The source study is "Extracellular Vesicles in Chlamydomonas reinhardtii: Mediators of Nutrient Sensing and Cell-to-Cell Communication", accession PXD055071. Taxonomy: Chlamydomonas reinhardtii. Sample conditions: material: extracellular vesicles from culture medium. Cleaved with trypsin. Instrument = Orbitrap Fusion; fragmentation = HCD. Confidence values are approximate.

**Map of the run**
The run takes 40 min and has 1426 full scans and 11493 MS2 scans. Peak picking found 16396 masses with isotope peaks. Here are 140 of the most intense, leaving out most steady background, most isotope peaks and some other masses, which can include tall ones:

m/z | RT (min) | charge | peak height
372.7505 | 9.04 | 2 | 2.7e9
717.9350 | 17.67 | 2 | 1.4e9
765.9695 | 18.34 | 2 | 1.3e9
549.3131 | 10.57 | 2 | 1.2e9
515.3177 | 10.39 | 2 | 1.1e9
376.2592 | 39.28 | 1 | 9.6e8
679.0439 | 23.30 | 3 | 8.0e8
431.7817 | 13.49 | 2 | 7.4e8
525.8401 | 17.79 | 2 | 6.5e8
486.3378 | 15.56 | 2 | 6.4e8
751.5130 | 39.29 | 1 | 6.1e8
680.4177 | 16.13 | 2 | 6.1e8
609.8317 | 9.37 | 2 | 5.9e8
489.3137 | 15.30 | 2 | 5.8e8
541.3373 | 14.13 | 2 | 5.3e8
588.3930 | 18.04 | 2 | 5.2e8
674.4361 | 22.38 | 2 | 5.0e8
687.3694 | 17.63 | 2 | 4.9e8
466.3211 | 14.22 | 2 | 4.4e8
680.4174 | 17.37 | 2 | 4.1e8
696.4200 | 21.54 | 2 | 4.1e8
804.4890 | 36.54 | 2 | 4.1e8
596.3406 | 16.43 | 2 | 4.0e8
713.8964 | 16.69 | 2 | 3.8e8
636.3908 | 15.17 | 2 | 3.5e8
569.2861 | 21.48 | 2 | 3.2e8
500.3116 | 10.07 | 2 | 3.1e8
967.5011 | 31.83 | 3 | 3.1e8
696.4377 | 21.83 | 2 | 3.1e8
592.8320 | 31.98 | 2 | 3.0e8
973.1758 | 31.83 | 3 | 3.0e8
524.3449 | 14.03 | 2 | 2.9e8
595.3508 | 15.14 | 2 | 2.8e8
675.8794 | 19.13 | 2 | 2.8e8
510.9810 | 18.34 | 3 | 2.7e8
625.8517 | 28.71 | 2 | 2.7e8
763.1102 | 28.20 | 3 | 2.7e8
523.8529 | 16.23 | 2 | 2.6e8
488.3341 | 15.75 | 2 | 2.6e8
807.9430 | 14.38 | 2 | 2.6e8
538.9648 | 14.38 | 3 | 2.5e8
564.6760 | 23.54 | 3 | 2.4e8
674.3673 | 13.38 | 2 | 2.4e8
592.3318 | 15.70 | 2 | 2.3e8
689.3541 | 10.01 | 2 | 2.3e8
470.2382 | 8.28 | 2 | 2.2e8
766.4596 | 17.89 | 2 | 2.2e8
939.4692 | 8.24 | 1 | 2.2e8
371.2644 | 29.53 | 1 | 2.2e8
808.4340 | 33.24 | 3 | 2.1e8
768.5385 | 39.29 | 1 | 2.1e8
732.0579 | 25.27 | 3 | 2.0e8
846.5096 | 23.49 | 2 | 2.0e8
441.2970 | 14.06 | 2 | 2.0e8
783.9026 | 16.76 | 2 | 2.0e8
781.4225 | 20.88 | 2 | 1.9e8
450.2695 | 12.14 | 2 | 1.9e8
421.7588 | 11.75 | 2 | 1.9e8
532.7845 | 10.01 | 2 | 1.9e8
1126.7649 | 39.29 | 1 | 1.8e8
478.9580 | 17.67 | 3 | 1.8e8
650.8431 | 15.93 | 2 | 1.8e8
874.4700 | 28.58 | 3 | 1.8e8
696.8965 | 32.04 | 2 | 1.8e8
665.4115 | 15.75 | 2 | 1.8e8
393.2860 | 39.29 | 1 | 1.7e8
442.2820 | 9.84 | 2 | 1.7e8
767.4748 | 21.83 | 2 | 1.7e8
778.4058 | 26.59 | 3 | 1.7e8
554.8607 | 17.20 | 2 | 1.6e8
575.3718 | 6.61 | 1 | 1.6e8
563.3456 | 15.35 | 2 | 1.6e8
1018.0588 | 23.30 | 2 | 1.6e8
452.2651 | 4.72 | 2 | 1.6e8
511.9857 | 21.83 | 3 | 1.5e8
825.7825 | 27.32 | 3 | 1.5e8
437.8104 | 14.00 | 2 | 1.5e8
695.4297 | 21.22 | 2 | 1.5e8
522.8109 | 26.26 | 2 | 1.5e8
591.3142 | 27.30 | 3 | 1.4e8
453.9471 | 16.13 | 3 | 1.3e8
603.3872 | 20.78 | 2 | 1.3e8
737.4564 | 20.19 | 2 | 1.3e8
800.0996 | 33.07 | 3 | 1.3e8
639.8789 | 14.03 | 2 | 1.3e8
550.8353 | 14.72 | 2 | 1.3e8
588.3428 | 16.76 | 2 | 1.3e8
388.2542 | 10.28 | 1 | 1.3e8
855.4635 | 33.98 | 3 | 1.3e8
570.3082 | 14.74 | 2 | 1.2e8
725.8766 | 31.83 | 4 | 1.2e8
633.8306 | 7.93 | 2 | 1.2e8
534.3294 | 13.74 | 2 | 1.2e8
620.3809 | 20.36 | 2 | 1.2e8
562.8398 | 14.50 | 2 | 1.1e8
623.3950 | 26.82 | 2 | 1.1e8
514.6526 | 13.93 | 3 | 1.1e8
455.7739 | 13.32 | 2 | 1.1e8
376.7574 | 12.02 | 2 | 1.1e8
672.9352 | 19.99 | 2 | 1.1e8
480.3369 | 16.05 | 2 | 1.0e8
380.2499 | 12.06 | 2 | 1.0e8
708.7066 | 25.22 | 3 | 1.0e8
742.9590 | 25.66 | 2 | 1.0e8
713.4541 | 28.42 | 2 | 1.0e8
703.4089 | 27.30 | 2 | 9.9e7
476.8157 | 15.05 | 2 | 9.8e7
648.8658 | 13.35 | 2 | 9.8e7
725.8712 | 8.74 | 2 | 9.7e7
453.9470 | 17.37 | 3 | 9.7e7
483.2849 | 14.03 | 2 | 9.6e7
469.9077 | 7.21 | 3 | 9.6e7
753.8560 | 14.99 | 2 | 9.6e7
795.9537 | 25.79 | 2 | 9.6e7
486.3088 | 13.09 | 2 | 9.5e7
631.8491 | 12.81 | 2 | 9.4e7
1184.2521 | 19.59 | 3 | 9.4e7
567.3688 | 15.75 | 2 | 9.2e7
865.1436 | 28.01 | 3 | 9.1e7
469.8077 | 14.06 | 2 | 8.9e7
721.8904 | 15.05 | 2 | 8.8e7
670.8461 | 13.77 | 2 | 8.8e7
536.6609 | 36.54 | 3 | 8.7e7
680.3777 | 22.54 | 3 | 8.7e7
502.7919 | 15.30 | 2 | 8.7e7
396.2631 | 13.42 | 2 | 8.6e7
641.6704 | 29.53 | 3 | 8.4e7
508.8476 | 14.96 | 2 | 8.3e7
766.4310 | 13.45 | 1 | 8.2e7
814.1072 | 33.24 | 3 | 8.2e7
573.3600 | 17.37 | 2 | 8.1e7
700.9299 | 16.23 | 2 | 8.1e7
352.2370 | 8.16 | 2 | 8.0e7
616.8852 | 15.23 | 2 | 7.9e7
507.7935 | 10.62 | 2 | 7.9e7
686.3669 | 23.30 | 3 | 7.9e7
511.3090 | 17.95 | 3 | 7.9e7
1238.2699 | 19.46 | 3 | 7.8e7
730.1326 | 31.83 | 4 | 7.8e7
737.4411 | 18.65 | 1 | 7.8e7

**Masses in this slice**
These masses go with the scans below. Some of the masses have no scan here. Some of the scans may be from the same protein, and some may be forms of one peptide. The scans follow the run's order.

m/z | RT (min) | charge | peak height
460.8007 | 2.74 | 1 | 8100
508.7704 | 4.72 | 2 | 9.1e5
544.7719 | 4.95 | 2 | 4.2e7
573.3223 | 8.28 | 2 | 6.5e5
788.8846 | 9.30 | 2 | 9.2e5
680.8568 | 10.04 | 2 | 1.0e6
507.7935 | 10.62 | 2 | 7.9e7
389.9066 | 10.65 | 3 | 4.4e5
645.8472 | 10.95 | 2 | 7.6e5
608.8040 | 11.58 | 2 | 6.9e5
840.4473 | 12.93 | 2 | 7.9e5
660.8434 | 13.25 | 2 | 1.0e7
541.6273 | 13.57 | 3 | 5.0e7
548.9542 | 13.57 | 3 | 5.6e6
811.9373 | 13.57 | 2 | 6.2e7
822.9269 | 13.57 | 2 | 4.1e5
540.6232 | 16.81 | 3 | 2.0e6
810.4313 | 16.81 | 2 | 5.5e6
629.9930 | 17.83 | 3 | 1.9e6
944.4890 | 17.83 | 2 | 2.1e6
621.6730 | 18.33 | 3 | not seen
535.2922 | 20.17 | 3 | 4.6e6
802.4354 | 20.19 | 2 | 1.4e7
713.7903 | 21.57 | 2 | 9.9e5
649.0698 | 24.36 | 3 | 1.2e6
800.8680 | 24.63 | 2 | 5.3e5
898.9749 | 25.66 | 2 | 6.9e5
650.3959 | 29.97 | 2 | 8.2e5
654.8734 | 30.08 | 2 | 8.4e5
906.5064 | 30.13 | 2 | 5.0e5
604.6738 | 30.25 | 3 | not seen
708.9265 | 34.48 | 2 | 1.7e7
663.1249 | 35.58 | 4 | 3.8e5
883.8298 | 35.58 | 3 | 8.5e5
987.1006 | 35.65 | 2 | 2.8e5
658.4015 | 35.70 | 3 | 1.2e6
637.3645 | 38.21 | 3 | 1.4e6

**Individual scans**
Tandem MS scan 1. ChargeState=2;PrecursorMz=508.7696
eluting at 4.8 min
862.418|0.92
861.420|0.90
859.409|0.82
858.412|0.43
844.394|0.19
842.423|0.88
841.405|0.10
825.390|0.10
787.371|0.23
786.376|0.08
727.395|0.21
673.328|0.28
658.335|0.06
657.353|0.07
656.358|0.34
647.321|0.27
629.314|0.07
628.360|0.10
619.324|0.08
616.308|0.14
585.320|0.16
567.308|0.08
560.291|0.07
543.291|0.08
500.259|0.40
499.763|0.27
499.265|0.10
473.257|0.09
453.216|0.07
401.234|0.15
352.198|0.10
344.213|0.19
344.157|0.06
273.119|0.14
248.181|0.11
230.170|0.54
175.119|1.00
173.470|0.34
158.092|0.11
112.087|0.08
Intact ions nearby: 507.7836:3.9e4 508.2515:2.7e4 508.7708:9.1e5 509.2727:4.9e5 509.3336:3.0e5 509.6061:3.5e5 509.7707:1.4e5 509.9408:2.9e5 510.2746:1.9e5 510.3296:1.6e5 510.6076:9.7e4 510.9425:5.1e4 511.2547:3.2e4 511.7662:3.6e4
Putative peptide: (tmt)-NGPSAADR
Probability: 0.90
Alternatives: none in contention
Peak identities:
y_1 175.12
y_6 616.31
y_7 673.33
b_1 344.21
b_2 401.23
b_4 585.32
b_5 656.36
b_6 727.40
b_7 842.42
y_1-NH3 158.09
y_2-NH3 273.12
y_3-NH3 344.16
b_4-H2O 567.31
b_7-NH3 825.39
a_5 628.36
precursor-H2O(2+) 499.76
precursor-NH3(2+) 500.26
immonium R-NH3 112.09
intact tag 230.17

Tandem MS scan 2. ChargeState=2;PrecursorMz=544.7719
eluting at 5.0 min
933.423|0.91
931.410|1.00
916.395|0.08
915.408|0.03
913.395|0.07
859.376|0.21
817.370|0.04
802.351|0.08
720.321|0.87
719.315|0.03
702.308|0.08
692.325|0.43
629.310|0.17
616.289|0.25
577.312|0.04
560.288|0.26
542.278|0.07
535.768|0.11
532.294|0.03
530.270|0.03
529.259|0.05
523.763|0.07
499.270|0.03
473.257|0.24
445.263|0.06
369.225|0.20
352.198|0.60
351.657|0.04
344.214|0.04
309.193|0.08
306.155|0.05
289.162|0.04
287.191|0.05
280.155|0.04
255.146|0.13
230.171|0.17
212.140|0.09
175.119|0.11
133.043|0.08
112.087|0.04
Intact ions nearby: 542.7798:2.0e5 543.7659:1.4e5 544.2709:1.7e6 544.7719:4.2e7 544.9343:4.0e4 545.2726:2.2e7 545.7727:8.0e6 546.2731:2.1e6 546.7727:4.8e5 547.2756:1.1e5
Putative peptide: (tmt)-GGESC(cam)PPR
Probability: 0.99
Alternatives: none in contention
Peak identities:
y_1 175.12
y_3 369.23
y_4 529.26
y_5 616.29
y_7 802.35
b_1 287.19
b_2 344.21
b_3 473.26
b_4 560.29
b_5 720.32
b_6 817.37
y_2-NH3 255.15
y_3-NH3 352.20
b_4-H2O 542.28
b_5-H2O 702.31
a_3 445.26
a_4 532.29
a_5 692.33
precursor-H2O(2+) 535.77
immonium R-NH3 112.09
immonium C(cam) 133.04
intact tag 230.17

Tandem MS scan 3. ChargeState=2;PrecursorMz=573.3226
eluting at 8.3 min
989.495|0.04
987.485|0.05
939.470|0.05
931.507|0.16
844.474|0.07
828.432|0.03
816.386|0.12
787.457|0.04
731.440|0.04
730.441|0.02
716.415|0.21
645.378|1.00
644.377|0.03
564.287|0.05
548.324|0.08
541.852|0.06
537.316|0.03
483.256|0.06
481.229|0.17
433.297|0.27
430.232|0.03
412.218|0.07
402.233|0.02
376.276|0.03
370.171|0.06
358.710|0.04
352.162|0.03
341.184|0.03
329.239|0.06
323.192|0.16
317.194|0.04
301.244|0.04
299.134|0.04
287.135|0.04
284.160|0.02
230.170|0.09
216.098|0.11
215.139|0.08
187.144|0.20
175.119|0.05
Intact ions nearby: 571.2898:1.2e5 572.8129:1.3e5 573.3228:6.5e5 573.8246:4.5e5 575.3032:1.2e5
Putative peptide: TLSGAAPDGK(tmt)
Probability: 0.99
Alternatives: none in contention
Peak identities:
y_1 376.28
y_2 433.30
y_3 548.32
y_4 645.38
y_5 716.42
y_5(2+) 358.71
y_6 787.46
y_7 844.47
y_8 931.51
b_2 215.14
b_5 430.23
b_3-H2O 284.16
b_4-H2O 341.18
b_5-H2O 412.22
b_6-H2O 483.26
a_2 187.14
a_5 402.23
internal SGA 216.10
internal SGAA 287.14
intact tag 230.17

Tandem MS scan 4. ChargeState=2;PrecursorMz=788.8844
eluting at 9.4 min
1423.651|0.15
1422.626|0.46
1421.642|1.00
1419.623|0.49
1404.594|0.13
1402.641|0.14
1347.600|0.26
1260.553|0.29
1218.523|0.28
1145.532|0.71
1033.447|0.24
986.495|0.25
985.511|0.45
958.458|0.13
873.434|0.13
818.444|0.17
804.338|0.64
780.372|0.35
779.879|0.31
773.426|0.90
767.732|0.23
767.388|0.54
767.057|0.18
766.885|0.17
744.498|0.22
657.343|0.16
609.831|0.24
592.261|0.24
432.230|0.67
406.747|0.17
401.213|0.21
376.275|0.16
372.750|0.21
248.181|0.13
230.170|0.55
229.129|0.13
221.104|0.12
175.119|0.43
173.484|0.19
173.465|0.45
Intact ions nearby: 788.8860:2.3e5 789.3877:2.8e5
Putative peptide: (tmt)-SDC(cam)PDTQNALAR
Probability: 0.95
Alternatives: none in contention
Peak identities:
y_1 175.12
y_7 773.43
y_9 985.51
y_10 1145.53
y_11 1260.55
b_2 432.23
b_3 592.26
b_5 804.34
b_7 1033.45
b_9 1218.52
b_11 1402.64
y_2-NH3 229.13
precursor-H2O(2+) 779.88
precursor-NH3(2+) 780.37
intact tag 230.17

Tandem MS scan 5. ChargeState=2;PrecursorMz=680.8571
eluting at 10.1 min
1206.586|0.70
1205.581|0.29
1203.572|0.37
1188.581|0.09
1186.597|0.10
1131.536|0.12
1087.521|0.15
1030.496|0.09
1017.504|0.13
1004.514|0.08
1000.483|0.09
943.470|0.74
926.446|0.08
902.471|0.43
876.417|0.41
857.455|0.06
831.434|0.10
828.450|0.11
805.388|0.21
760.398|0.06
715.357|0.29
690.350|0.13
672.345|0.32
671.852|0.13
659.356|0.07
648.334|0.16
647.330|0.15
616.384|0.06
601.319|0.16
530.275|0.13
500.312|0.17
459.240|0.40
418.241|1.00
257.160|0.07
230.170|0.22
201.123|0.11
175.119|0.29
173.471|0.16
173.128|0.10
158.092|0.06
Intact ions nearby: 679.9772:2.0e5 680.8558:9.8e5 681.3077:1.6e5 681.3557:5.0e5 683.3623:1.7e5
Putative peptide: (tmt)-NDAANLDGSVR
Probability: 0.99
Alternatives: none in contention
Peak identities:
y_1 175.12
y_4 418.24
y_7 760.40
y_8 831.43
y_9 902.47
y_10 1017.50
b_2 459.24
b_3 530.28
b_4 601.32
b_5 715.36
b_6 828.45
b_7 943.47
b_8 1000.48
b_9 1087.52
b_10 1186.60
y_1-NH3 158.09
y_2-NH3 257.16
b_7-NH3 926.45
precursor-H2O(2+) 671.85
precursor-NH3(2+) 672.35
intact tag 230.17

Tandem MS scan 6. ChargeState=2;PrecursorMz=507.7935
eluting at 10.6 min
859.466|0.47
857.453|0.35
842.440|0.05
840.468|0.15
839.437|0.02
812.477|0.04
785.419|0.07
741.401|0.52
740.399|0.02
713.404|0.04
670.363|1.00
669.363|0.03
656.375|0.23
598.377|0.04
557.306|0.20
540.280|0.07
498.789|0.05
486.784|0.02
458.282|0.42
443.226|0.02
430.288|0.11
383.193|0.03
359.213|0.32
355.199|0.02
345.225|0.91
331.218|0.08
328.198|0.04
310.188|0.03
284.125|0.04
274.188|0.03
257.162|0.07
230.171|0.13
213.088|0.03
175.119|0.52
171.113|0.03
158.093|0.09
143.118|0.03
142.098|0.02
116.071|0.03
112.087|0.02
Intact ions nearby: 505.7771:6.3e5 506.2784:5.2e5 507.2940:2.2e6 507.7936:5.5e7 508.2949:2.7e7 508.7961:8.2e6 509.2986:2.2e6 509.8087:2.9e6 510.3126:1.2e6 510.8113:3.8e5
Putative peptide: (tmt)-EVPDAVR
Probability: 0.95
Alternatives: none in contention
Peak identities:
y_1 175.12
y_2 274.19
y_3 345.23
y_5 557.31
y_6 656.38
b_1 359.21
b_2 458.28
b_4 670.36
b_5 741.40
b_6 840.47
y_1-NH3 158.09
y_2-NH3 257.16
y_3-NH3 328.20
y_4-NH3 443.23
y_5-NH3 540.28
a_1 331.22
a_2 430.29
a_5 713.40
a_6 812.48
precursor-H2O(2+) 498.79
internal AV-CO 143.12
internal AV 171.11
internal PD 213.09
internal PDA 284.13
internal VPDA 383.19
immonium R-NH3 112.09
intact tag 230.17

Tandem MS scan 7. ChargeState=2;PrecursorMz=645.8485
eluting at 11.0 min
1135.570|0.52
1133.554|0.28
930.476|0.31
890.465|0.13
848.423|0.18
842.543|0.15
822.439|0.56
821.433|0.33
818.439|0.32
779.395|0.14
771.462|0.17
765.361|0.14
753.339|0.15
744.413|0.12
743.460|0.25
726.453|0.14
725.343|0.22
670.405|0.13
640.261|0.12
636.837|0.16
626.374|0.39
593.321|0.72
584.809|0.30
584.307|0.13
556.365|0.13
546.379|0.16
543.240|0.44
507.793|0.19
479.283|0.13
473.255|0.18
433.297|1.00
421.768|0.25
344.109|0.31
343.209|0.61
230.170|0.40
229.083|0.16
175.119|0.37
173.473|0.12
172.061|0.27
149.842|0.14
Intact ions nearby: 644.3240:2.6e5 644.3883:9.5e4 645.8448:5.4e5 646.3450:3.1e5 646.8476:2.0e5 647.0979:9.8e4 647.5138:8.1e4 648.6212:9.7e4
Putative peptide: (tmt)-QDSLAGEVSR
Probability: 0.90
Alternatives: none in contention
Peak identities:
y_1 175.12
y_8 818.44
b_2 473.26
b_5 744.41
b_7 930.48
y_3-H2O 343.21
precursor-H2O(2+) 636.84
intact tag 230.17

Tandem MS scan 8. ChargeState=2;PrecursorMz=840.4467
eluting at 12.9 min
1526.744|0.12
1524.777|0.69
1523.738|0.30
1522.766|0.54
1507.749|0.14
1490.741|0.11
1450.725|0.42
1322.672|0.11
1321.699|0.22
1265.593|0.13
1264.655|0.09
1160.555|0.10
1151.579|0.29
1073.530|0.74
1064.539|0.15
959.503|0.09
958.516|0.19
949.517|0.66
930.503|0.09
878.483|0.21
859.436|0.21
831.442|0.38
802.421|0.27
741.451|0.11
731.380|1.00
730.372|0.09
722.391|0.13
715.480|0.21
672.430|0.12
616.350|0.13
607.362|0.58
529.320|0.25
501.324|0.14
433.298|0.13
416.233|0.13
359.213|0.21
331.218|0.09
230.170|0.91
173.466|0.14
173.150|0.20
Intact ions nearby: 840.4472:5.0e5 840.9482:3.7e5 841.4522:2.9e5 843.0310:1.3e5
Putative peptide: unidentified

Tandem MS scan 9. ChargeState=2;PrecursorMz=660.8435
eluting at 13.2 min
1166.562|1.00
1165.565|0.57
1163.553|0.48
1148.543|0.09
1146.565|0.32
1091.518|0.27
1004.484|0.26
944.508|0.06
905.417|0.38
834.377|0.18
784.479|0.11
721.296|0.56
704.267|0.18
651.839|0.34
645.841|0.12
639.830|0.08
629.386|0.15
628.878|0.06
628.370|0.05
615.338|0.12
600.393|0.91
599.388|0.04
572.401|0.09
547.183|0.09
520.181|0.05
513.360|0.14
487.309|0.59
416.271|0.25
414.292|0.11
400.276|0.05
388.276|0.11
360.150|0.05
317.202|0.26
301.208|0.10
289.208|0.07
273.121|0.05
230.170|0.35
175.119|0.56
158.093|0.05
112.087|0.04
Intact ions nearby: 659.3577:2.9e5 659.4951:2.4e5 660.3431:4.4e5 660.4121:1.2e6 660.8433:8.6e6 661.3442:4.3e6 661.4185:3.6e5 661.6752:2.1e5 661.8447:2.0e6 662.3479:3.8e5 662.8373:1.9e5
Putative peptide: (tmt)-SVALPSC(cam)SDR
Probability: 0.99
Alternatives: none in contention
Peak identities:
y_1 175.12
y_6 721.30
y_7 834.38
y_8 905.42
y_9 1004.48
b_1 317.20
b_2 416.27
b_3 487.31
b_4 600.39
b_6 784.48
b_7 944.51
b_9 1146.57
y_1-NH3 158.09
y_2-NH3 273.12
y_3-NH3 360.15
y_4-NH3 520.18
y_6-NH3 704.27
a_1 289.21
a_2 388.28
a_4 572.40
precursor-H2O(2+) 651.84
internal PSC(cam)SD 547.18
immonium R-NH3 112.09
intact tag 230.17

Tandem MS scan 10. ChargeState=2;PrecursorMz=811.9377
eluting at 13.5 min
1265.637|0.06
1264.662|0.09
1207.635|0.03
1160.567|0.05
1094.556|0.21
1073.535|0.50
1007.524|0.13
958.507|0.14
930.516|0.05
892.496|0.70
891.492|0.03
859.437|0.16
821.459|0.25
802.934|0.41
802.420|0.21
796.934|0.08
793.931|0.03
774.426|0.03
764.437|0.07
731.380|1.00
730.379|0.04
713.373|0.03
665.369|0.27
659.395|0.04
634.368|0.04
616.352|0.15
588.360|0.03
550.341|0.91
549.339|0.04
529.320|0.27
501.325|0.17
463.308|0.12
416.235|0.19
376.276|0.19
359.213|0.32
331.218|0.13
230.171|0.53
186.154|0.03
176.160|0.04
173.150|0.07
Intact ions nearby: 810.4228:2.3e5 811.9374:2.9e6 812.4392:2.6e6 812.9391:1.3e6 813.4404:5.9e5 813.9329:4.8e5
Putative peptide: (tmt)-EGLSDAGVDSSK(tmt)
Probability: 0.99
Alternatives: none in contention
Peak identities:
y_1 376.28
y_2 463.31
y_3 550.34
y_4 665.37
y_5 764.44
y_6 821.46
y_7 892.50
y_8 1007.52
y_9 1094.56
y_10 1207.64
y_11 1264.66
b_1 359.21
b_2 416.24
b_3 529.32
b_4 616.35
b_5 731.38
b_6 802.42
b_7 859.44
b_8 958.51
b_9 1073.54
b_10 1160.57
b_5-H2O 713.37
a_1 331.22
a_3 501.33
a_4 588.36
a_6 774.43
a_8 930.52
precursor-H2O(2+) 802.93
intact tag 230.17

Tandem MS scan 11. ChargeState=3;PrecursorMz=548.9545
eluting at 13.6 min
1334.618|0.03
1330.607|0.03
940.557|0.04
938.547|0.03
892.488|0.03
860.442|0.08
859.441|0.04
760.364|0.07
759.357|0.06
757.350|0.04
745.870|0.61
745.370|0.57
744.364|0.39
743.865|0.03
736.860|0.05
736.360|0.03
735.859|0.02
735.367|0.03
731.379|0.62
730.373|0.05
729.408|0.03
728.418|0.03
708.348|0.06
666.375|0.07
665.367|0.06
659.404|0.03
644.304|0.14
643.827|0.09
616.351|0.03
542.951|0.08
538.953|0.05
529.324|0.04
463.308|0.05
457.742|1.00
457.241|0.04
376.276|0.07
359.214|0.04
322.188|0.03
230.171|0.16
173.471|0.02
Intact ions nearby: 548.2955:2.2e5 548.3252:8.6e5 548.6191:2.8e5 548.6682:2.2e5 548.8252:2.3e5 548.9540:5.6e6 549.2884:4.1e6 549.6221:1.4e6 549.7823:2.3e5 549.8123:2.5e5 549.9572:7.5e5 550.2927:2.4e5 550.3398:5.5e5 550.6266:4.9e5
Against scan 10, the neutral mass is about 21.98 Da heavier. The peaks in common include scan 10's b_1, b_3, b_4, b_5, b_7, y_1 and y_2.
Putative peptide: (tmt)-EGLSDAGVDSSK(tmt) + a sodium ion in place of a proton (+21.982 Da) (site open)
Probability: 0.90
Alternatives: none in contention
Peak identities:
y_1 376.28
y_2 463.31
y_7(2+) 457.74
y_11(2+) 643.83
b_1 359.21
b_3 529.32
b_4 616.35
b_5 731.38
b_7 859.44
precursor-H2O(3+) 542.95
intact tag 230.17

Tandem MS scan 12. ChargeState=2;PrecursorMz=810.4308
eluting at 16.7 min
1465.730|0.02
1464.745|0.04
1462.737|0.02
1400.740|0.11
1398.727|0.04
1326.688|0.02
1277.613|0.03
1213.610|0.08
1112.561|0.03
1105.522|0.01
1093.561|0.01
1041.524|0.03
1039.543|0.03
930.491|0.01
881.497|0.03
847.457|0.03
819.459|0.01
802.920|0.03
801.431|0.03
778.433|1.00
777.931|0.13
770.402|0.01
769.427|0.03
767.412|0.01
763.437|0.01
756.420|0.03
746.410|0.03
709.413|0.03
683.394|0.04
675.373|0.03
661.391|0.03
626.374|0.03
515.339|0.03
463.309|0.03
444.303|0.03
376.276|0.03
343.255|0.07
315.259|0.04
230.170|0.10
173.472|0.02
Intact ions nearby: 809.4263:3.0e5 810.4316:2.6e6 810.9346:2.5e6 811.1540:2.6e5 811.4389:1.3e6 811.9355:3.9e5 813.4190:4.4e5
Putative peptide: (tmt)-ITAC(cam)ATM(ox)YSK(tmt)
Probability: 0.99
Alternatives: none in contention
Peak identities:
y_1 376.28
y_2 463.31
y_3 626.37
y_7 1105.52
y_9 1277.61
b_1 343.26
b_2 444.30
b_3 515.34
b_4 675.37
b_5 746.41
b_6 847.46
y_4-CH4SO 709.41
y_6-CH4SO 881.50
y_7-CH4SO 1041.52
y_8-CH4SO 1112.56
y_9-CH4SO 1213.61
b_7-CH4SO 930.49
b_8-CH4SO 1093.56
a_1 315.26
a_6 819.46
precursor-CH4SO(2+) 778.43
precursor-H2O(2+) 801.43
intact tag 230.17

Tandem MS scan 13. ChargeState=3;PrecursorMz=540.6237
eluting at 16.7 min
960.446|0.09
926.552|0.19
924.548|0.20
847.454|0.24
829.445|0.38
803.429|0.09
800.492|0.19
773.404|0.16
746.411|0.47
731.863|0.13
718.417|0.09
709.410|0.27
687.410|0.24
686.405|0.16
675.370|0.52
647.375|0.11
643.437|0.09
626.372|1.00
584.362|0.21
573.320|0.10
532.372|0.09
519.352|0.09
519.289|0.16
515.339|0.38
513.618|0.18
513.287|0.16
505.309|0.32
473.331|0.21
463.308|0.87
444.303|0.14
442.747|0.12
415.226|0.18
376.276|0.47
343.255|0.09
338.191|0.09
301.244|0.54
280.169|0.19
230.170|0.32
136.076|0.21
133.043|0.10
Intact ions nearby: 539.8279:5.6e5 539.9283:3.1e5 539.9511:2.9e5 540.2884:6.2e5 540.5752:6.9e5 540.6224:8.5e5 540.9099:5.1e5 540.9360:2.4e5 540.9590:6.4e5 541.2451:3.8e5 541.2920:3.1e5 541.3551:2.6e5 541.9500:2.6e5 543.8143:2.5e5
Same neutral mass as scan 12, in a different charge state and at about the same time. Recurring here: that scan's b_2, b_3, b_4, b_5, b_6, y_1, y_2 and y_3.
Putative peptide: (tmt)-ITAC(cam)ATM(ox)YSK(tmt)
Probability: 0.99
Alternatives: none in contention
Peak identities:
y_1 376.28
y_2 463.31
y_3 626.37
y_4 773.40
b_1 343.26
b_2 444.30
b_3 515.34
b_4 675.37
b_5 746.41
b_6 847.45
y_4-CH4SO 709.41
b_6-H2O 829.45
a_4 647.38
a_5 718.42
precursor-CH4SO(3+) 519.29
immonium C(cam) 133.04
immonium Y 136.08
intact tag 230.17

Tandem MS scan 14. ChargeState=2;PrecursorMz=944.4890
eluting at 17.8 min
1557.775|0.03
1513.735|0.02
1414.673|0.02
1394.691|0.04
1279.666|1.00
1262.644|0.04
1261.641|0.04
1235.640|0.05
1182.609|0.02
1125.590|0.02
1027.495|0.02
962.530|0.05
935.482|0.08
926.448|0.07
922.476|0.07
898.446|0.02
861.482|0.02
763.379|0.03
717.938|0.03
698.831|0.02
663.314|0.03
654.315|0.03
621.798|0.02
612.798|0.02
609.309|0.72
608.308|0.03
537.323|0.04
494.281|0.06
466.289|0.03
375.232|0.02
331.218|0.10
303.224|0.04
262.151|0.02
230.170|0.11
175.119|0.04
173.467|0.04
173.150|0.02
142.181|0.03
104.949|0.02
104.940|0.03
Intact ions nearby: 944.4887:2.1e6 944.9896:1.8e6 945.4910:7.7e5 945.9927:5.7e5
Putative peptide: (tmt)-TYDPGYTNTTAVISR
Probability: 0.99
Alternatives: none in contention
Peak identities:
y_1 175.12
y_2 262.15
y_3 375.23
y_8 861.48
y_9 962.53
y_10 1125.59
y_11 1182.61
y_12 1279.67
y_13 1394.69
b_1 331.22
b_2 494.28
b_3 609.31
b_5 763.38
b_6 926.45
b_7 1027.50
b_11 1414.67
b_12 1513.74
y_12-NH3 1262.64
a_1 303.22
a_2 466.29
a_6 898.45
precursor-H2O(2+) 935.48
intact tag 230.17

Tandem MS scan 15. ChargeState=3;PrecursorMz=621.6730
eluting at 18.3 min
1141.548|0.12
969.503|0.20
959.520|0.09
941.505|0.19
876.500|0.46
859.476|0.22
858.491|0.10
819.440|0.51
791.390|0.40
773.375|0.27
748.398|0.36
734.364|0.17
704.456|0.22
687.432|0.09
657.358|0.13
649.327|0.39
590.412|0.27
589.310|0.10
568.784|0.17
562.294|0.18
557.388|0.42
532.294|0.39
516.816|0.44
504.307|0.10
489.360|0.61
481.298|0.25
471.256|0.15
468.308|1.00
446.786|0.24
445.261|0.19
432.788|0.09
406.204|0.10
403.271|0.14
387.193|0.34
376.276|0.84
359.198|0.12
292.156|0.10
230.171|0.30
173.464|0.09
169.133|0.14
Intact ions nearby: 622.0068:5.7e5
Putative peptide: (tmt)-SQSW(ox)GPVGDNTLK(tmt)
Probability: 0.90
Alternatives: none in contention
Peak identities:
y_1 376.28
y_2 489.36
y_3 590.41
y_4 704.46
y_6 876.50
b_2 445.26
b_3 532.29
b_4 734.36
b_5 791.39
y_6-H2O 858.49
y_6-NH3 859.48
y_10-H2O(2+) 657.36
b_5-H2O 773.38
b_7-H2O 969.50
b_9-H2O 1141.55
intact tag 230.17

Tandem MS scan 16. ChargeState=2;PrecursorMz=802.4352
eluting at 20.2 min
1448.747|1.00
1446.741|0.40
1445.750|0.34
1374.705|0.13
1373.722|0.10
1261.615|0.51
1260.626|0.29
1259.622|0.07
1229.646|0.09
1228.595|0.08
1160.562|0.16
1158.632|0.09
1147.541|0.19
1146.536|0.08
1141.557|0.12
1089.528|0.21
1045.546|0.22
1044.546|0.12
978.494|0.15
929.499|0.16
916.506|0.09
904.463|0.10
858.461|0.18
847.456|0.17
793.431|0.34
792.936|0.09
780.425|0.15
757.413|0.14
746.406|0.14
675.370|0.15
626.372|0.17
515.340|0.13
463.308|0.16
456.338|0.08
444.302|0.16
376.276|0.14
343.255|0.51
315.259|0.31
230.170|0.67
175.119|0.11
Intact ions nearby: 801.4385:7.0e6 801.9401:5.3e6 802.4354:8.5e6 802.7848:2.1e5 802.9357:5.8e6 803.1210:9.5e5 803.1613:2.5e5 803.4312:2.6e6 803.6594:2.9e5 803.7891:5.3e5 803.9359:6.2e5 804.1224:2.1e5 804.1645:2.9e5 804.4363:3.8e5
Compared with scan 12, this peptide measures about 15.99 Da lighter. Shared peaks include that scan's b_2, b_3, b_4, b_5, b_6, y_1, y_2 and y_3. Moved by the same mass: that scan's y_7 to 1089.53, y_9 to 1261.62.
Putative peptide: (tmt)-ITAC(cam)ATMYSK(tmt)
Probability: 0.99
Alternatives: none in contention
Peak identities:
y_1 376.28
y_2 463.31
y_3 626.37
y_4 757.41
y_5 858.46
y_6 929.50
y_7 1089.53
y_8 1160.56
y_9 1261.62
b_1 343.26
b_2 444.30
b_3 515.34
b_4 675.37
b_5 746.41
b_6 847.46
b_7 978.49
b_8 1141.56
b_9 1228.60
a_1 315.26
precursor-H2O(2+) 793.43
intact tag 230.17

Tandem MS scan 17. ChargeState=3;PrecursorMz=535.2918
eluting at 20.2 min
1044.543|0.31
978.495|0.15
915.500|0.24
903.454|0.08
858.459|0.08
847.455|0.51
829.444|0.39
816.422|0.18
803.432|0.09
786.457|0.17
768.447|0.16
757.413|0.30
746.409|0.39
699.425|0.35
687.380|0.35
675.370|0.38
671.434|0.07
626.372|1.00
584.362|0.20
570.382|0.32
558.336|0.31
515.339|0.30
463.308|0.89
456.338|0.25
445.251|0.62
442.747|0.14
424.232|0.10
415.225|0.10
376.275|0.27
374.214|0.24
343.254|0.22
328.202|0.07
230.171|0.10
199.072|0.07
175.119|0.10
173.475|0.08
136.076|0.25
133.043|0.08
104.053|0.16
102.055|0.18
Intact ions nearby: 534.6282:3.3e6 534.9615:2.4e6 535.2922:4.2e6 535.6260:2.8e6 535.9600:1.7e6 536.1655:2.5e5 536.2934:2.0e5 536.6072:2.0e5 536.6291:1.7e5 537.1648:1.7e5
Same neutral mass as scan 16, at another charge and at about the same time. The peaks in common include scan 16's b_5, b_6, b_7, y_1, y_2, y_3, y_4 and y_5.
Putative peptide: (tmt)-ITAC(cam)ATMYSK(tmt)
Probability: 0.99
Alternatives: none in contention
Peak identities:
y_1 376.28
y_2 463.31
y_3 626.37
y_4 757.41
y_5 858.46
b_1 343.25
b_3 515.34
b_4 675.37
b_5 746.41
b_6 847.46
b_7 978.50
b_6-H2O 829.44
immonium M 104.05
immonium C(cam) 133.04
immonium Y 136.08
intact tag 230.17

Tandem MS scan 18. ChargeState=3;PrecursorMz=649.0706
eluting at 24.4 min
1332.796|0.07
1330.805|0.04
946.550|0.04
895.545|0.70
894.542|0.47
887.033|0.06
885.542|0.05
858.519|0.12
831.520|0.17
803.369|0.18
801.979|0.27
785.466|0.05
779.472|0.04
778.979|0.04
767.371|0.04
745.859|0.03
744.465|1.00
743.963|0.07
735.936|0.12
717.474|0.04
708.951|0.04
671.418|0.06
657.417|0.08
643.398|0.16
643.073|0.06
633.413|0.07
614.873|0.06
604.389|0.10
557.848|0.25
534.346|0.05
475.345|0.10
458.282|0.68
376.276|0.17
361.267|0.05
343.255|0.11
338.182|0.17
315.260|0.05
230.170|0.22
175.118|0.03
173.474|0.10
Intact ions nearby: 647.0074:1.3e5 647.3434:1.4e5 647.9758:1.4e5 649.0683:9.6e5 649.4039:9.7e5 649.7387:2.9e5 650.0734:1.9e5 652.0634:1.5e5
Putative peptide: (tmt)-LN(deam)ALK(tmt)DNIEVK(tmt)
Probability: 0.99
Alternatives: none in contention
Peak identities:
y_1 376.28
y_2 475.35
y_3 604.39
y_4 717.47
y_5 831.52
y_6 946.55
y_8(2+) 708.95
y_9(2+) 744.47
y_10(2+) 801.98
b_1 343.26
b_2 458.28
b_6(2+) 557.85
b_7(2+) 614.87
b_8(2+) 671.42
b_9(2+) 735.94
b_10(2+) 785.47
a_1 315.26
precursor-H2O(3+) 643.07
precursor-NH3(3+) 643.40
internal N(deam)ALK(tmt) 657.42
intact tag 230.17

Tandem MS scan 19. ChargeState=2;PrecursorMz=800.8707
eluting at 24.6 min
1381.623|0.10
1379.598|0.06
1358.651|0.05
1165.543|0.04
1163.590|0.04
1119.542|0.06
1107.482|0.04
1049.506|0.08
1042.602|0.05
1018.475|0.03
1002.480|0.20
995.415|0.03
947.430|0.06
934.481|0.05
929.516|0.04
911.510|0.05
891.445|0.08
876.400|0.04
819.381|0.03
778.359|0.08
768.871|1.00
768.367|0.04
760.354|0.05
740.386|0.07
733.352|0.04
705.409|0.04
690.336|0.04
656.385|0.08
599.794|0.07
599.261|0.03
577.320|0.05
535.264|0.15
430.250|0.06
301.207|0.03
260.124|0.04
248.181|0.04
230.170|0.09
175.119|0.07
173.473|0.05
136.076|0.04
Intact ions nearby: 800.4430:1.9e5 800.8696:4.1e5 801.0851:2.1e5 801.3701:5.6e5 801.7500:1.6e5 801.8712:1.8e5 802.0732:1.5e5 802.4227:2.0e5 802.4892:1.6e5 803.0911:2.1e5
Putative peptide: (tmt)-AEFYFDYNM(ox)R
Probability: 0.99
Alternatives: none in contention
Peak identities:
y_1 175.12
y_4 599.26
b_1 301.21
b_2 430.25
b_3 577.32
b_4 740.39
b_6 1002.48
b_7 1165.54
y_4-CH4SO 535.26
precursor-CH4SO(2+) 768.87
immonium Y 136.08
intact tag 230.17

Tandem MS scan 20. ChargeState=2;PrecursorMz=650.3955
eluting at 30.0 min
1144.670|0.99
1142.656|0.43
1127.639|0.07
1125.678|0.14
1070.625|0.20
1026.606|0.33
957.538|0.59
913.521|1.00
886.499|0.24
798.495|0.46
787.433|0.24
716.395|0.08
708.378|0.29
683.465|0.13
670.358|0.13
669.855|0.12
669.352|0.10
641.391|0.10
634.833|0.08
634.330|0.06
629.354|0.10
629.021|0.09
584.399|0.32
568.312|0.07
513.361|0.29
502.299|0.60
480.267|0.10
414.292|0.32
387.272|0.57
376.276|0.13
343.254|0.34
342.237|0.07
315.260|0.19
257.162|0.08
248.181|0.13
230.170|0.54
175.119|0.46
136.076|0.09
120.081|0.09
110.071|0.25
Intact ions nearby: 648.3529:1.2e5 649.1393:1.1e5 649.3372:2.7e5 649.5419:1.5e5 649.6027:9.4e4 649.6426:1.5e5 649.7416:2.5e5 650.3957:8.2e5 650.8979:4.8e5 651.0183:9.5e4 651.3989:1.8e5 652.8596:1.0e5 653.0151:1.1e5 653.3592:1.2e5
Putative peptide: (tmt)-LAVAVDDLVR
Probability: 0.99
Alternatives: none in contention
Peak identities:
y_1 175.12
y_3 387.27
y_4 502.30
y_6 716.40
y_7 787.43
y_8 886.50
y_9 957.54
b_1 343.25
b_2 414.29
b_3 513.36
b_4 584.40
b_5 683.47
b_6 798.50
b_7 913.52
b_8 1026.61
b_9 1125.68
y_2-NH3 257.16
a_1 315.26
precursor-H2O(2+) 641.39
intact tag 230.17

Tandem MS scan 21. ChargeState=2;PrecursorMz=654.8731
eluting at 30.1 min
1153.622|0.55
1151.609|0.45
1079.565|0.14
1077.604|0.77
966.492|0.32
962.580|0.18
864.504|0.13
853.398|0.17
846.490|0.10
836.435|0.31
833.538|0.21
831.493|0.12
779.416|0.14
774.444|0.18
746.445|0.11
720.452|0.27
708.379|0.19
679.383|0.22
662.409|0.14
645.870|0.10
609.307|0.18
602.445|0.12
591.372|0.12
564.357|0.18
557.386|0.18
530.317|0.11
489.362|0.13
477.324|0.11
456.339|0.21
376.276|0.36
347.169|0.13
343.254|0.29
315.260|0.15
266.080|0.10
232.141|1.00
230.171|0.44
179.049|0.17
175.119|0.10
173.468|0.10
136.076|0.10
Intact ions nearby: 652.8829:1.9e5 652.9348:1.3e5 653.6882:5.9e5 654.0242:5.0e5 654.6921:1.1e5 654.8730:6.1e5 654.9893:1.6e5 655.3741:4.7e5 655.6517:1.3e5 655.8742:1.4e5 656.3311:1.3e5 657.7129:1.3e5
Putative peptide: (tmt)-LLTYLEDGR
Probability: 0.99
Alternatives: none in contention
Peak identities:
y_1 175.12
y_2 232.14
y_3 347.17
y_7 853.40
y_8 966.49
b_1 343.25
b_2 456.34
b_3 557.39
b_4 720.45
b_5 833.54
b_6 962.58
b_7 1077.60
a_1 315.26
precursor-H2O(2+) 645.87
immonium Y 136.08
intact tag 230.17

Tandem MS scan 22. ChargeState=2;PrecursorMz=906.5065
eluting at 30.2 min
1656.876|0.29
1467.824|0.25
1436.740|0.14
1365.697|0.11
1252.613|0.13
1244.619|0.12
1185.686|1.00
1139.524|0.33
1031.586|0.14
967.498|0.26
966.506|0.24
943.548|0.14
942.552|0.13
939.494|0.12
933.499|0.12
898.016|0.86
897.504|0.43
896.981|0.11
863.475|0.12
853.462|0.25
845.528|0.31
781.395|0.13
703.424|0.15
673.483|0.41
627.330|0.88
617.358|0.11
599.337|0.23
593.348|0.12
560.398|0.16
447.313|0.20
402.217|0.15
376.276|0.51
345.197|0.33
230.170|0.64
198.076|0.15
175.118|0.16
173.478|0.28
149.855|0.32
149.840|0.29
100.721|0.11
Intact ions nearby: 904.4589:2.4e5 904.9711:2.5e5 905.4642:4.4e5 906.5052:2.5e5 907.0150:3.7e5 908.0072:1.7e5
Putative peptide: (tmt)-DGPQPGWGDLLAK(tmt)
Probability: 0.99
Alternatives: none in contention
Peak identities:
y_1 376.28
y_2 447.31
y_3 560.40
y_4 673.48
y_6 845.53
y_9 1185.69
y_9(2+) 593.35
y_12 1467.82
b_1 345.20
b_2 402.22
b_4 627.33
b_6 781.40
b_7 967.50
b_9 1139.52
b_10 1252.61
b_11 1365.70
b_12 1436.74
a_4 599.34
a_7 939.49
precursor-H2O(2+) 897.50
intact tag 230.17

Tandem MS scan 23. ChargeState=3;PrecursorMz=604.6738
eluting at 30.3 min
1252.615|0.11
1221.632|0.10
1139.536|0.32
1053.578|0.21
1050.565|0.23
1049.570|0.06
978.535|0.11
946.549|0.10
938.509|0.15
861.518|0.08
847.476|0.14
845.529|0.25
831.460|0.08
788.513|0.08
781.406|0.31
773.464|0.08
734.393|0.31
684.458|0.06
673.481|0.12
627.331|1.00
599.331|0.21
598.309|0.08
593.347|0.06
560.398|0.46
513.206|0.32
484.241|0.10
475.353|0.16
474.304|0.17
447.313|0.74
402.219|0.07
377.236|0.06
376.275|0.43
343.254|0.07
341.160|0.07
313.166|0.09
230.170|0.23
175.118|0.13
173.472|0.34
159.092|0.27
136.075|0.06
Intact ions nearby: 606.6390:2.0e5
The same neutral mass as scan 22, at another charge and at about the same time. Recurring here: scan 22's b_9, b_10, y_1, y_2, y_3, y_4, y_6 and y_9(2+).
Putative peptide: (tmt)-DGPQPGWGDLLAK(tmt)
Probability: 0.99
Alternatives: none in contention
Peak identities:
y_1 376.28
y_2 447.31
y_3 560.40
y_4 673.48
y_5 788.51
y_6 845.53
y_9(2+) 593.35
b_2 402.22
b_4 627.33
b_6 781.41
b_9 1139.54
b_10 1252.62
internal PGW 341.16
internal PGWGD 513.21
immonium W 159.09
intact tag 230.17

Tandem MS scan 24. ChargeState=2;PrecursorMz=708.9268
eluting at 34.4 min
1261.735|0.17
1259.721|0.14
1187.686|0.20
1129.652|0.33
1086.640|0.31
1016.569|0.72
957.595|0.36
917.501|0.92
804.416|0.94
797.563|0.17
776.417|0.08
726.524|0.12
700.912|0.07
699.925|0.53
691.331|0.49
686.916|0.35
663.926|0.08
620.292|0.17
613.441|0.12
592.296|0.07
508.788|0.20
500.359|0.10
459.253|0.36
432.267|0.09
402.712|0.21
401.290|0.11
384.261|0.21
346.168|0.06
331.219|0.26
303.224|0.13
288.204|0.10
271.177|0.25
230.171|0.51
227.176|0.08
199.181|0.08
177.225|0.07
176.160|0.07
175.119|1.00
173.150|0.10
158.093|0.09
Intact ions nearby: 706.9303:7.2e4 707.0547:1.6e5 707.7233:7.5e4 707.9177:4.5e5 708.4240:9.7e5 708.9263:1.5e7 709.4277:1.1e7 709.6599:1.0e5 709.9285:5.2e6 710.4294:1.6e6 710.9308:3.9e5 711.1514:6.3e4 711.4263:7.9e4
Putative peptide: (tmt)-TEC(cam)ALLVLLR
Probability: 0.99
Alternatives: none in contention
Peak identities:
y_1 175.12
y_2 288.20
y_3 401.29
y_4 500.36
y_5 613.44
y_6 726.52
y_7 797.56
y_8 957.60
y_9 1086.64
b_1 331.22
b_3 620.29
b_4 691.33
b_5 804.42
b_6 917.50
b_7 1016.57
b_8 1129.65
y_1-NH3 158.09
y_2-NH3 271.18
y_3-NH3 384.26
a_1 303.22
a_2 432.27
a_3 592.30
a_5 776.42
precursor-H2O(2+) 699.93
internal LL-CO 199.18
internal LL 227.18
intact tag 230.17

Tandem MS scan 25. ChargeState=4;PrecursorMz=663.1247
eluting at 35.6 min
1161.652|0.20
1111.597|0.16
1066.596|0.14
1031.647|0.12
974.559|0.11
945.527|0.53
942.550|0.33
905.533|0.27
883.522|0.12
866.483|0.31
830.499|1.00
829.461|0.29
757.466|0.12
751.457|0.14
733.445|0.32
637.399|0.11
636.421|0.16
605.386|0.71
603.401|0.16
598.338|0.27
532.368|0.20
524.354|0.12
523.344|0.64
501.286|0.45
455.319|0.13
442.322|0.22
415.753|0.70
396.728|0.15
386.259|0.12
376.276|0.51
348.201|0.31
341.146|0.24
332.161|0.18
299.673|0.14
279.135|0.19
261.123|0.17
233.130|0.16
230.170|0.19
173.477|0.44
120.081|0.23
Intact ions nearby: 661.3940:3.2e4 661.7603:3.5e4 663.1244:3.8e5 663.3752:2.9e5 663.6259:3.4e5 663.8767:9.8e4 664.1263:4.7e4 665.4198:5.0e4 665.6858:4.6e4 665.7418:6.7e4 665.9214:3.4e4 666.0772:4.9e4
Putative peptide: (tmt)-VLYPQDPSIFVPYAPPK(tmt)PY
Probability: 0.90
Alternatives: none in contention
Peak identities:
y_2 279.14
y_4 733.45
y_5(2+) 415.75
y_8 1161.65
b_2 442.32
b_3 605.39
b_5 830.50
b_6 945.53
y_2-H2O 261.12
b_8-H2O 1111.60
internal PYA 332.16
internal PQD 341.15
internal PYAPPK(tmt) 883.52
immonium F 120.08
intact tag 230.17

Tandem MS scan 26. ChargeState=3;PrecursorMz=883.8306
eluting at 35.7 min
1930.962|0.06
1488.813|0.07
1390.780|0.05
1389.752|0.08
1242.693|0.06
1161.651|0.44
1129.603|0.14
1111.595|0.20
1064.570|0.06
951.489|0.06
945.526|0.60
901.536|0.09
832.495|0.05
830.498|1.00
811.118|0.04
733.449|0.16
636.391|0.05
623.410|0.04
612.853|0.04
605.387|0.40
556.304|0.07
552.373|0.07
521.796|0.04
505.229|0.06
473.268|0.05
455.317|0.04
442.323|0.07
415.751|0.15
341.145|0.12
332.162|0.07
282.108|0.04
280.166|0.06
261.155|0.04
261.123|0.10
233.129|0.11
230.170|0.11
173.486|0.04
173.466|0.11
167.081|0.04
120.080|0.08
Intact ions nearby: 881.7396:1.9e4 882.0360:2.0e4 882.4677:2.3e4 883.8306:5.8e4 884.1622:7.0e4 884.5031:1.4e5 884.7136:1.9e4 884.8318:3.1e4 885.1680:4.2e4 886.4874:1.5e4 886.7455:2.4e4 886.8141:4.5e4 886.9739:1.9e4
The same neutral mass as scan 25, at another charge and at about the same time. The peaks in common include that scan's b_2, b_3, b_5, b_6, y_4, y_5(2+) and y_8.
Putative peptide: (tmt)-VLYPQDPSIFVPYAPPK(tmt)PY
Probability: 0.99
Alternatives: none in contention
Peak identities:
y_3 636.39
y_4 733.45
y_5(2+) 415.75
y_6 901.54
y_8 1161.65
b_2 442.32
b_3 605.39
b_5 830.50
b_6 945.53
b_8 1129.60
b_9 1242.69
b_10 1389.75
y_2-H2O 261.12
b_8-H2O 1111.60
internal PYA 332.16
internal PQD 341.15
internal PK(tmt) 455.32
internal PPK(tmt) 552.37
internal APPK(tmt) 623.41
immonium F 120.08
intact tag 230.17

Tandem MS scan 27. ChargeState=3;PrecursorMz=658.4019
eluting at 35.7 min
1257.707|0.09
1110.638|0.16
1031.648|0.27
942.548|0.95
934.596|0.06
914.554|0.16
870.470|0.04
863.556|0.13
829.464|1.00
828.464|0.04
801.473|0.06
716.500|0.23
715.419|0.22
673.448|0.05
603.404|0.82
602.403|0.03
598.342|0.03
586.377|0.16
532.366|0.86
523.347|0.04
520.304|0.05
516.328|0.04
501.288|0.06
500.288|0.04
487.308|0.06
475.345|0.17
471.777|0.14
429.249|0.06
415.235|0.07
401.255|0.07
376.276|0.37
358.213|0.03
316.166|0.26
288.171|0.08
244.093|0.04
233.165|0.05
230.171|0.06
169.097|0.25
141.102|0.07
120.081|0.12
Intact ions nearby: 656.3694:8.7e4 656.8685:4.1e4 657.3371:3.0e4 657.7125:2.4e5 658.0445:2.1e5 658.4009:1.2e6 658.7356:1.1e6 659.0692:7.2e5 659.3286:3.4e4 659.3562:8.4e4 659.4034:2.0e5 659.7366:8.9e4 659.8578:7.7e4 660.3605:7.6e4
Putative peptide: (tmt)-IGSVENIPAFIAGVK(tmt)
Probability: 0.99
Alternatives: none in contention
Peak identities:
y_1 376.28
y_2 475.35
y_3 532.37
y_4 603.40
y_6 863.56
y_7 934.60
y_8 1031.65
y_8(2+) 516.33
b_3 487.31
b_4 586.38
b_5 715.42
b_6 829.46
b_7 942.55
b_9 1110.64
b_10 1257.71
a_6 801.47
a_7 914.55
internal PA-CO 141.10
internal PA 169.10
internal EN 244.09
internal PAF 316.17
internal IPAF 429.25
internal PAFIA 500.29
immonium F 120.08
intact tag 230.17

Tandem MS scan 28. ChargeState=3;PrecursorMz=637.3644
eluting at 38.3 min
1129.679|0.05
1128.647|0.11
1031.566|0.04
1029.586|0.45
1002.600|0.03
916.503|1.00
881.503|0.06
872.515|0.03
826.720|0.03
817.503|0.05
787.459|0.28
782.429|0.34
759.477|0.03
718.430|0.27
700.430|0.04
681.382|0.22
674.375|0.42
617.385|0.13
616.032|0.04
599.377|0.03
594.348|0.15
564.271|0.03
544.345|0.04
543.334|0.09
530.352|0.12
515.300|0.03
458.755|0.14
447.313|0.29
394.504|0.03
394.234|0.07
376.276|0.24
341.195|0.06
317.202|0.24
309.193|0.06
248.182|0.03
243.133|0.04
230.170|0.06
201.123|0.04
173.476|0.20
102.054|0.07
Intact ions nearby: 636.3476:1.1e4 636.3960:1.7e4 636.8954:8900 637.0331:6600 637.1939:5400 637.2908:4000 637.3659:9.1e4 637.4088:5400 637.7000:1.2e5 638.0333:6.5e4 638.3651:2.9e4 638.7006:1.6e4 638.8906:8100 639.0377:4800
Putative peptide: (tmt)-LAEMIELVTSM(ox)AK(tmt)
Probability: 0.99
Alternatives: none in contention
Peak identities:
y_1 376.28
y_2 447.31
y_3 594.35
y_4 681.38
y_4(2+) 341.20
y_5 782.43
y_6 881.50
b_3 543.33
b_4 674.38
b_5 787.46
b_6 916.50
b_7 1029.59
b_8 1128.65
y_3-CH4SO 530.35
y_4-CH4SO 617.39
y_4-CH4SO(2+) 309.19
y_5-CH4SO 718.43
y_6-CH4SO 817.50
precursor-CH4SO(3+) 616.03
internal VT 201.12
internal IE 243.13
immonium E 102.05
intact tag 230.17

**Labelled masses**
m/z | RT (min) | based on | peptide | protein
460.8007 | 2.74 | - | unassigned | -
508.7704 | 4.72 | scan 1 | (tmt)-NGPSAADR | CUB domain-containing protein (A0A2K3E1H0)
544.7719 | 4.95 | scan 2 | (tmt)-GGESC(cam)PPR | Pherophorin domain-containing protein (A0A2K3DB82)
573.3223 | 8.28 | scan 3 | TLSGAAPDGK(tmt) | Calcium-transporting ATPase (A0A2K3E3U6)
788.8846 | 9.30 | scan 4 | (tmt)-SDC(cam)PDTQNALAR | Uncharacterized protein (A0A2K3DQ51)
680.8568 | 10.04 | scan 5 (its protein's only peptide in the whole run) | (tmt)-NDAANLDGSVR | FAD-binding FR-type domain-containing protein (A0A2K3DF08) (rests on one peptide)
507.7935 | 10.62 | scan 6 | (tmt)-EVPDAVR | Calcium-transporting ATPase (A0A2K3E3U6)
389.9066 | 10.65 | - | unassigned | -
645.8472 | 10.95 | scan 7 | (tmt)-QDSLAGEVSR | C-type lectin domain-containing protein (A0A2K3DRP3)
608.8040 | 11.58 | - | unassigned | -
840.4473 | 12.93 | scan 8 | unassigned | -
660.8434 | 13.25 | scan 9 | (tmt)-SVALPSC(cam)SDR | CUB domain-containing protein (A0A2K3E1H0)
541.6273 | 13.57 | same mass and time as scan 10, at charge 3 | (tmt)-EGLSDAGVDSSK(tmt) | Calcium-transporting ATPase (A0A2K3E3U6)
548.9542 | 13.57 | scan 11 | (tmt)-EGLSDAGVDSSK(tmt) plus a sodium ion in place of a proton (+21.982 Da), site not determined | Calcium-transporting ATPase (A0A2K3E3U6)
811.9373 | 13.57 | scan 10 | (tmt)-EGLSDAGVDSSK(tmt) | Calcium-transporting ATPase (A0A2K3E3U6)
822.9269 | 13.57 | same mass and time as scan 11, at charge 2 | (tmt)-EGLSDAGVDSSK(tmt) with a sodium ion in place of a proton (+21.982 Da); the site is not settled | Calcium-transporting ATPase (A0A2K3E3U6)
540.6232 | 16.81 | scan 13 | (tmt)-ITAC(cam)ATM(ox)YSK(tmt) | Pherophorin domain-containing protein (A0A2K3DT03)
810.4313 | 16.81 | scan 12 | (tmt)-ITAC(cam)ATM(ox)YSK(tmt) | Pherophorin domain-containing protein (A0A2K3DT03)
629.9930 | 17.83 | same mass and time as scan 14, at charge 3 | (tmt)-TYDPGYTNTTAVISR | Citrate synthase (A0A2K3DVJ7)
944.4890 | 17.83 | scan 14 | (tmt)-TYDPGYTNTTAVISR | Citrate synthase (A0A2K3DVJ7)
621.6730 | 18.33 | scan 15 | (tmt)-SQSW(ox)GPVGDNTLK(tmt) | Pherophorin domain-containing protein (A0A2K3DT03)
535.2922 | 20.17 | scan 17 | (tmt)-ITAC(cam)ATMYSK(tmt) | Pherophorin domain-containing protein (A0A2K3DT03)
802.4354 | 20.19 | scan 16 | (tmt)-ITAC(cam)ATMYSK(tmt) | Pherophorin domain-containing protein (A0A2K3DT03)
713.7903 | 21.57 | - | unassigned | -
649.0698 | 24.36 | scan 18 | (tmt)-LN(deam)ALK(tmt)DNIEVK(tmt) | Calcium-transporting ATPase (A0A2K3E3U6)
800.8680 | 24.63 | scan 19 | (tmt)-AEFYFDYNM(ox)R | Pherophorin domain-containing protein (A0A2K3DT03)
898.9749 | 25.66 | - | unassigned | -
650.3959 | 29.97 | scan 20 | (tmt)-LAVAVDDLVR | Uncharacterized protein (A0A2K3DQ51)
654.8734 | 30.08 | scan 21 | (tmt)-LLTYLEDGR | C-type lectin domain-containing protein (A0A2K3DRP3)
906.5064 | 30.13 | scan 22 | (tmt)-DGPQPGWGDLLAK(tmt) | 4Fe-4S ferredoxin-type domain-containing protein (A0A2K3DZ46)
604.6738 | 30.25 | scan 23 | (tmt)-DGPQPGWGDLLAK(tmt) | 4Fe-4S ferredoxin-type domain-containing protein (A0A2K3DZ46)
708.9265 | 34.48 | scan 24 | (tmt)-TEC(cam)ALLVLLR | Calcium-transporting ATPase (A0A2K3E3U6)
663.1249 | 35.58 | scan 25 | (tmt)-VLYPQDPSIFVPYAPPK(tmt)PY | 4Fe-4S ferredoxin-type domain-containing protein (A0A2K3DZ46)
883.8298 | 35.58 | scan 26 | (tmt)-VLYPQDPSIFVPYAPPK(tmt)PY | 4Fe-4S ferredoxin-type domain-containing protein (A0A2K3DZ46)
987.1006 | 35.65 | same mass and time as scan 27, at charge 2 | (tmt)-IGSVENIPAFIAGVK(tmt) | Citrate synthase (A0A2K3DVJ7)
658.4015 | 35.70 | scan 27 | (tmt)-IGSVENIPAFIAGVK(tmt) | Citrate synthase (A0A2K3DVJ7)
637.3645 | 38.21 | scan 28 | (tmt)-LAEMIELVTSM(ox)AK(tmt) | Calcium-transporting ATPase (A0A2K3E3U6)

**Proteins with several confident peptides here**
- Scans 1 and 9: 2 peptides of CUB domain-containing protein (CHLRE_02g094600v5, A0A2K3E1H0). These scans cover residues 1101-1108 and 1447-1456 of its 2627 residues.
- Scans 3, 6, 10, 11, 18, 24 and 28: 6 peptides of Calcium-transporting ATPase (CHLRE_02g145100v5, A0A2K3E3U6). These scans cover residues 60-71, 157-167, 444-453, 528-540, 590-596 and 1085-1094 of its 1184 residues.
- Scans 4 and 20: 2 peptides of Uncharacterized protein (CHLRE_06g289000v5, A0A2K3DQ51). These scans cover residues 1541-1552 and 1654-1663 of its 2658 residues.
- Scans 7 and 21: 2 peptides of C-type lectin domain-containing protein (CHLRE_06g309951v5, A0A2K3DRP3). These scans cover residues 5864-5872 and 7819-7828 of its 7988 residues.
- Scans 12, 13, 15, 16, 17 and 19: 3 peptides of Pherophorin domain-containing protein (CHLRE_05g238650v5, A0A2K3DT03). These scans cover residues 338-347, 461-470 and 489-501 of its 558 residues.
- Scans 14 and 27: 2 peptides of Citrate synthase (CHLRE_03g149100v5, A0A2K3DVJ7). These scans cover residues 77-91 and 321-335 of its 495 residues.
- Scans 22, 23, 25 and 26: 2 peptides of 4Fe-4S ferredoxin-type domain-containing protein (CHLRE_03g204450v5, A0A2K3DZ46). These scans cover residues 240-252 and 851-869 of its 877 residues.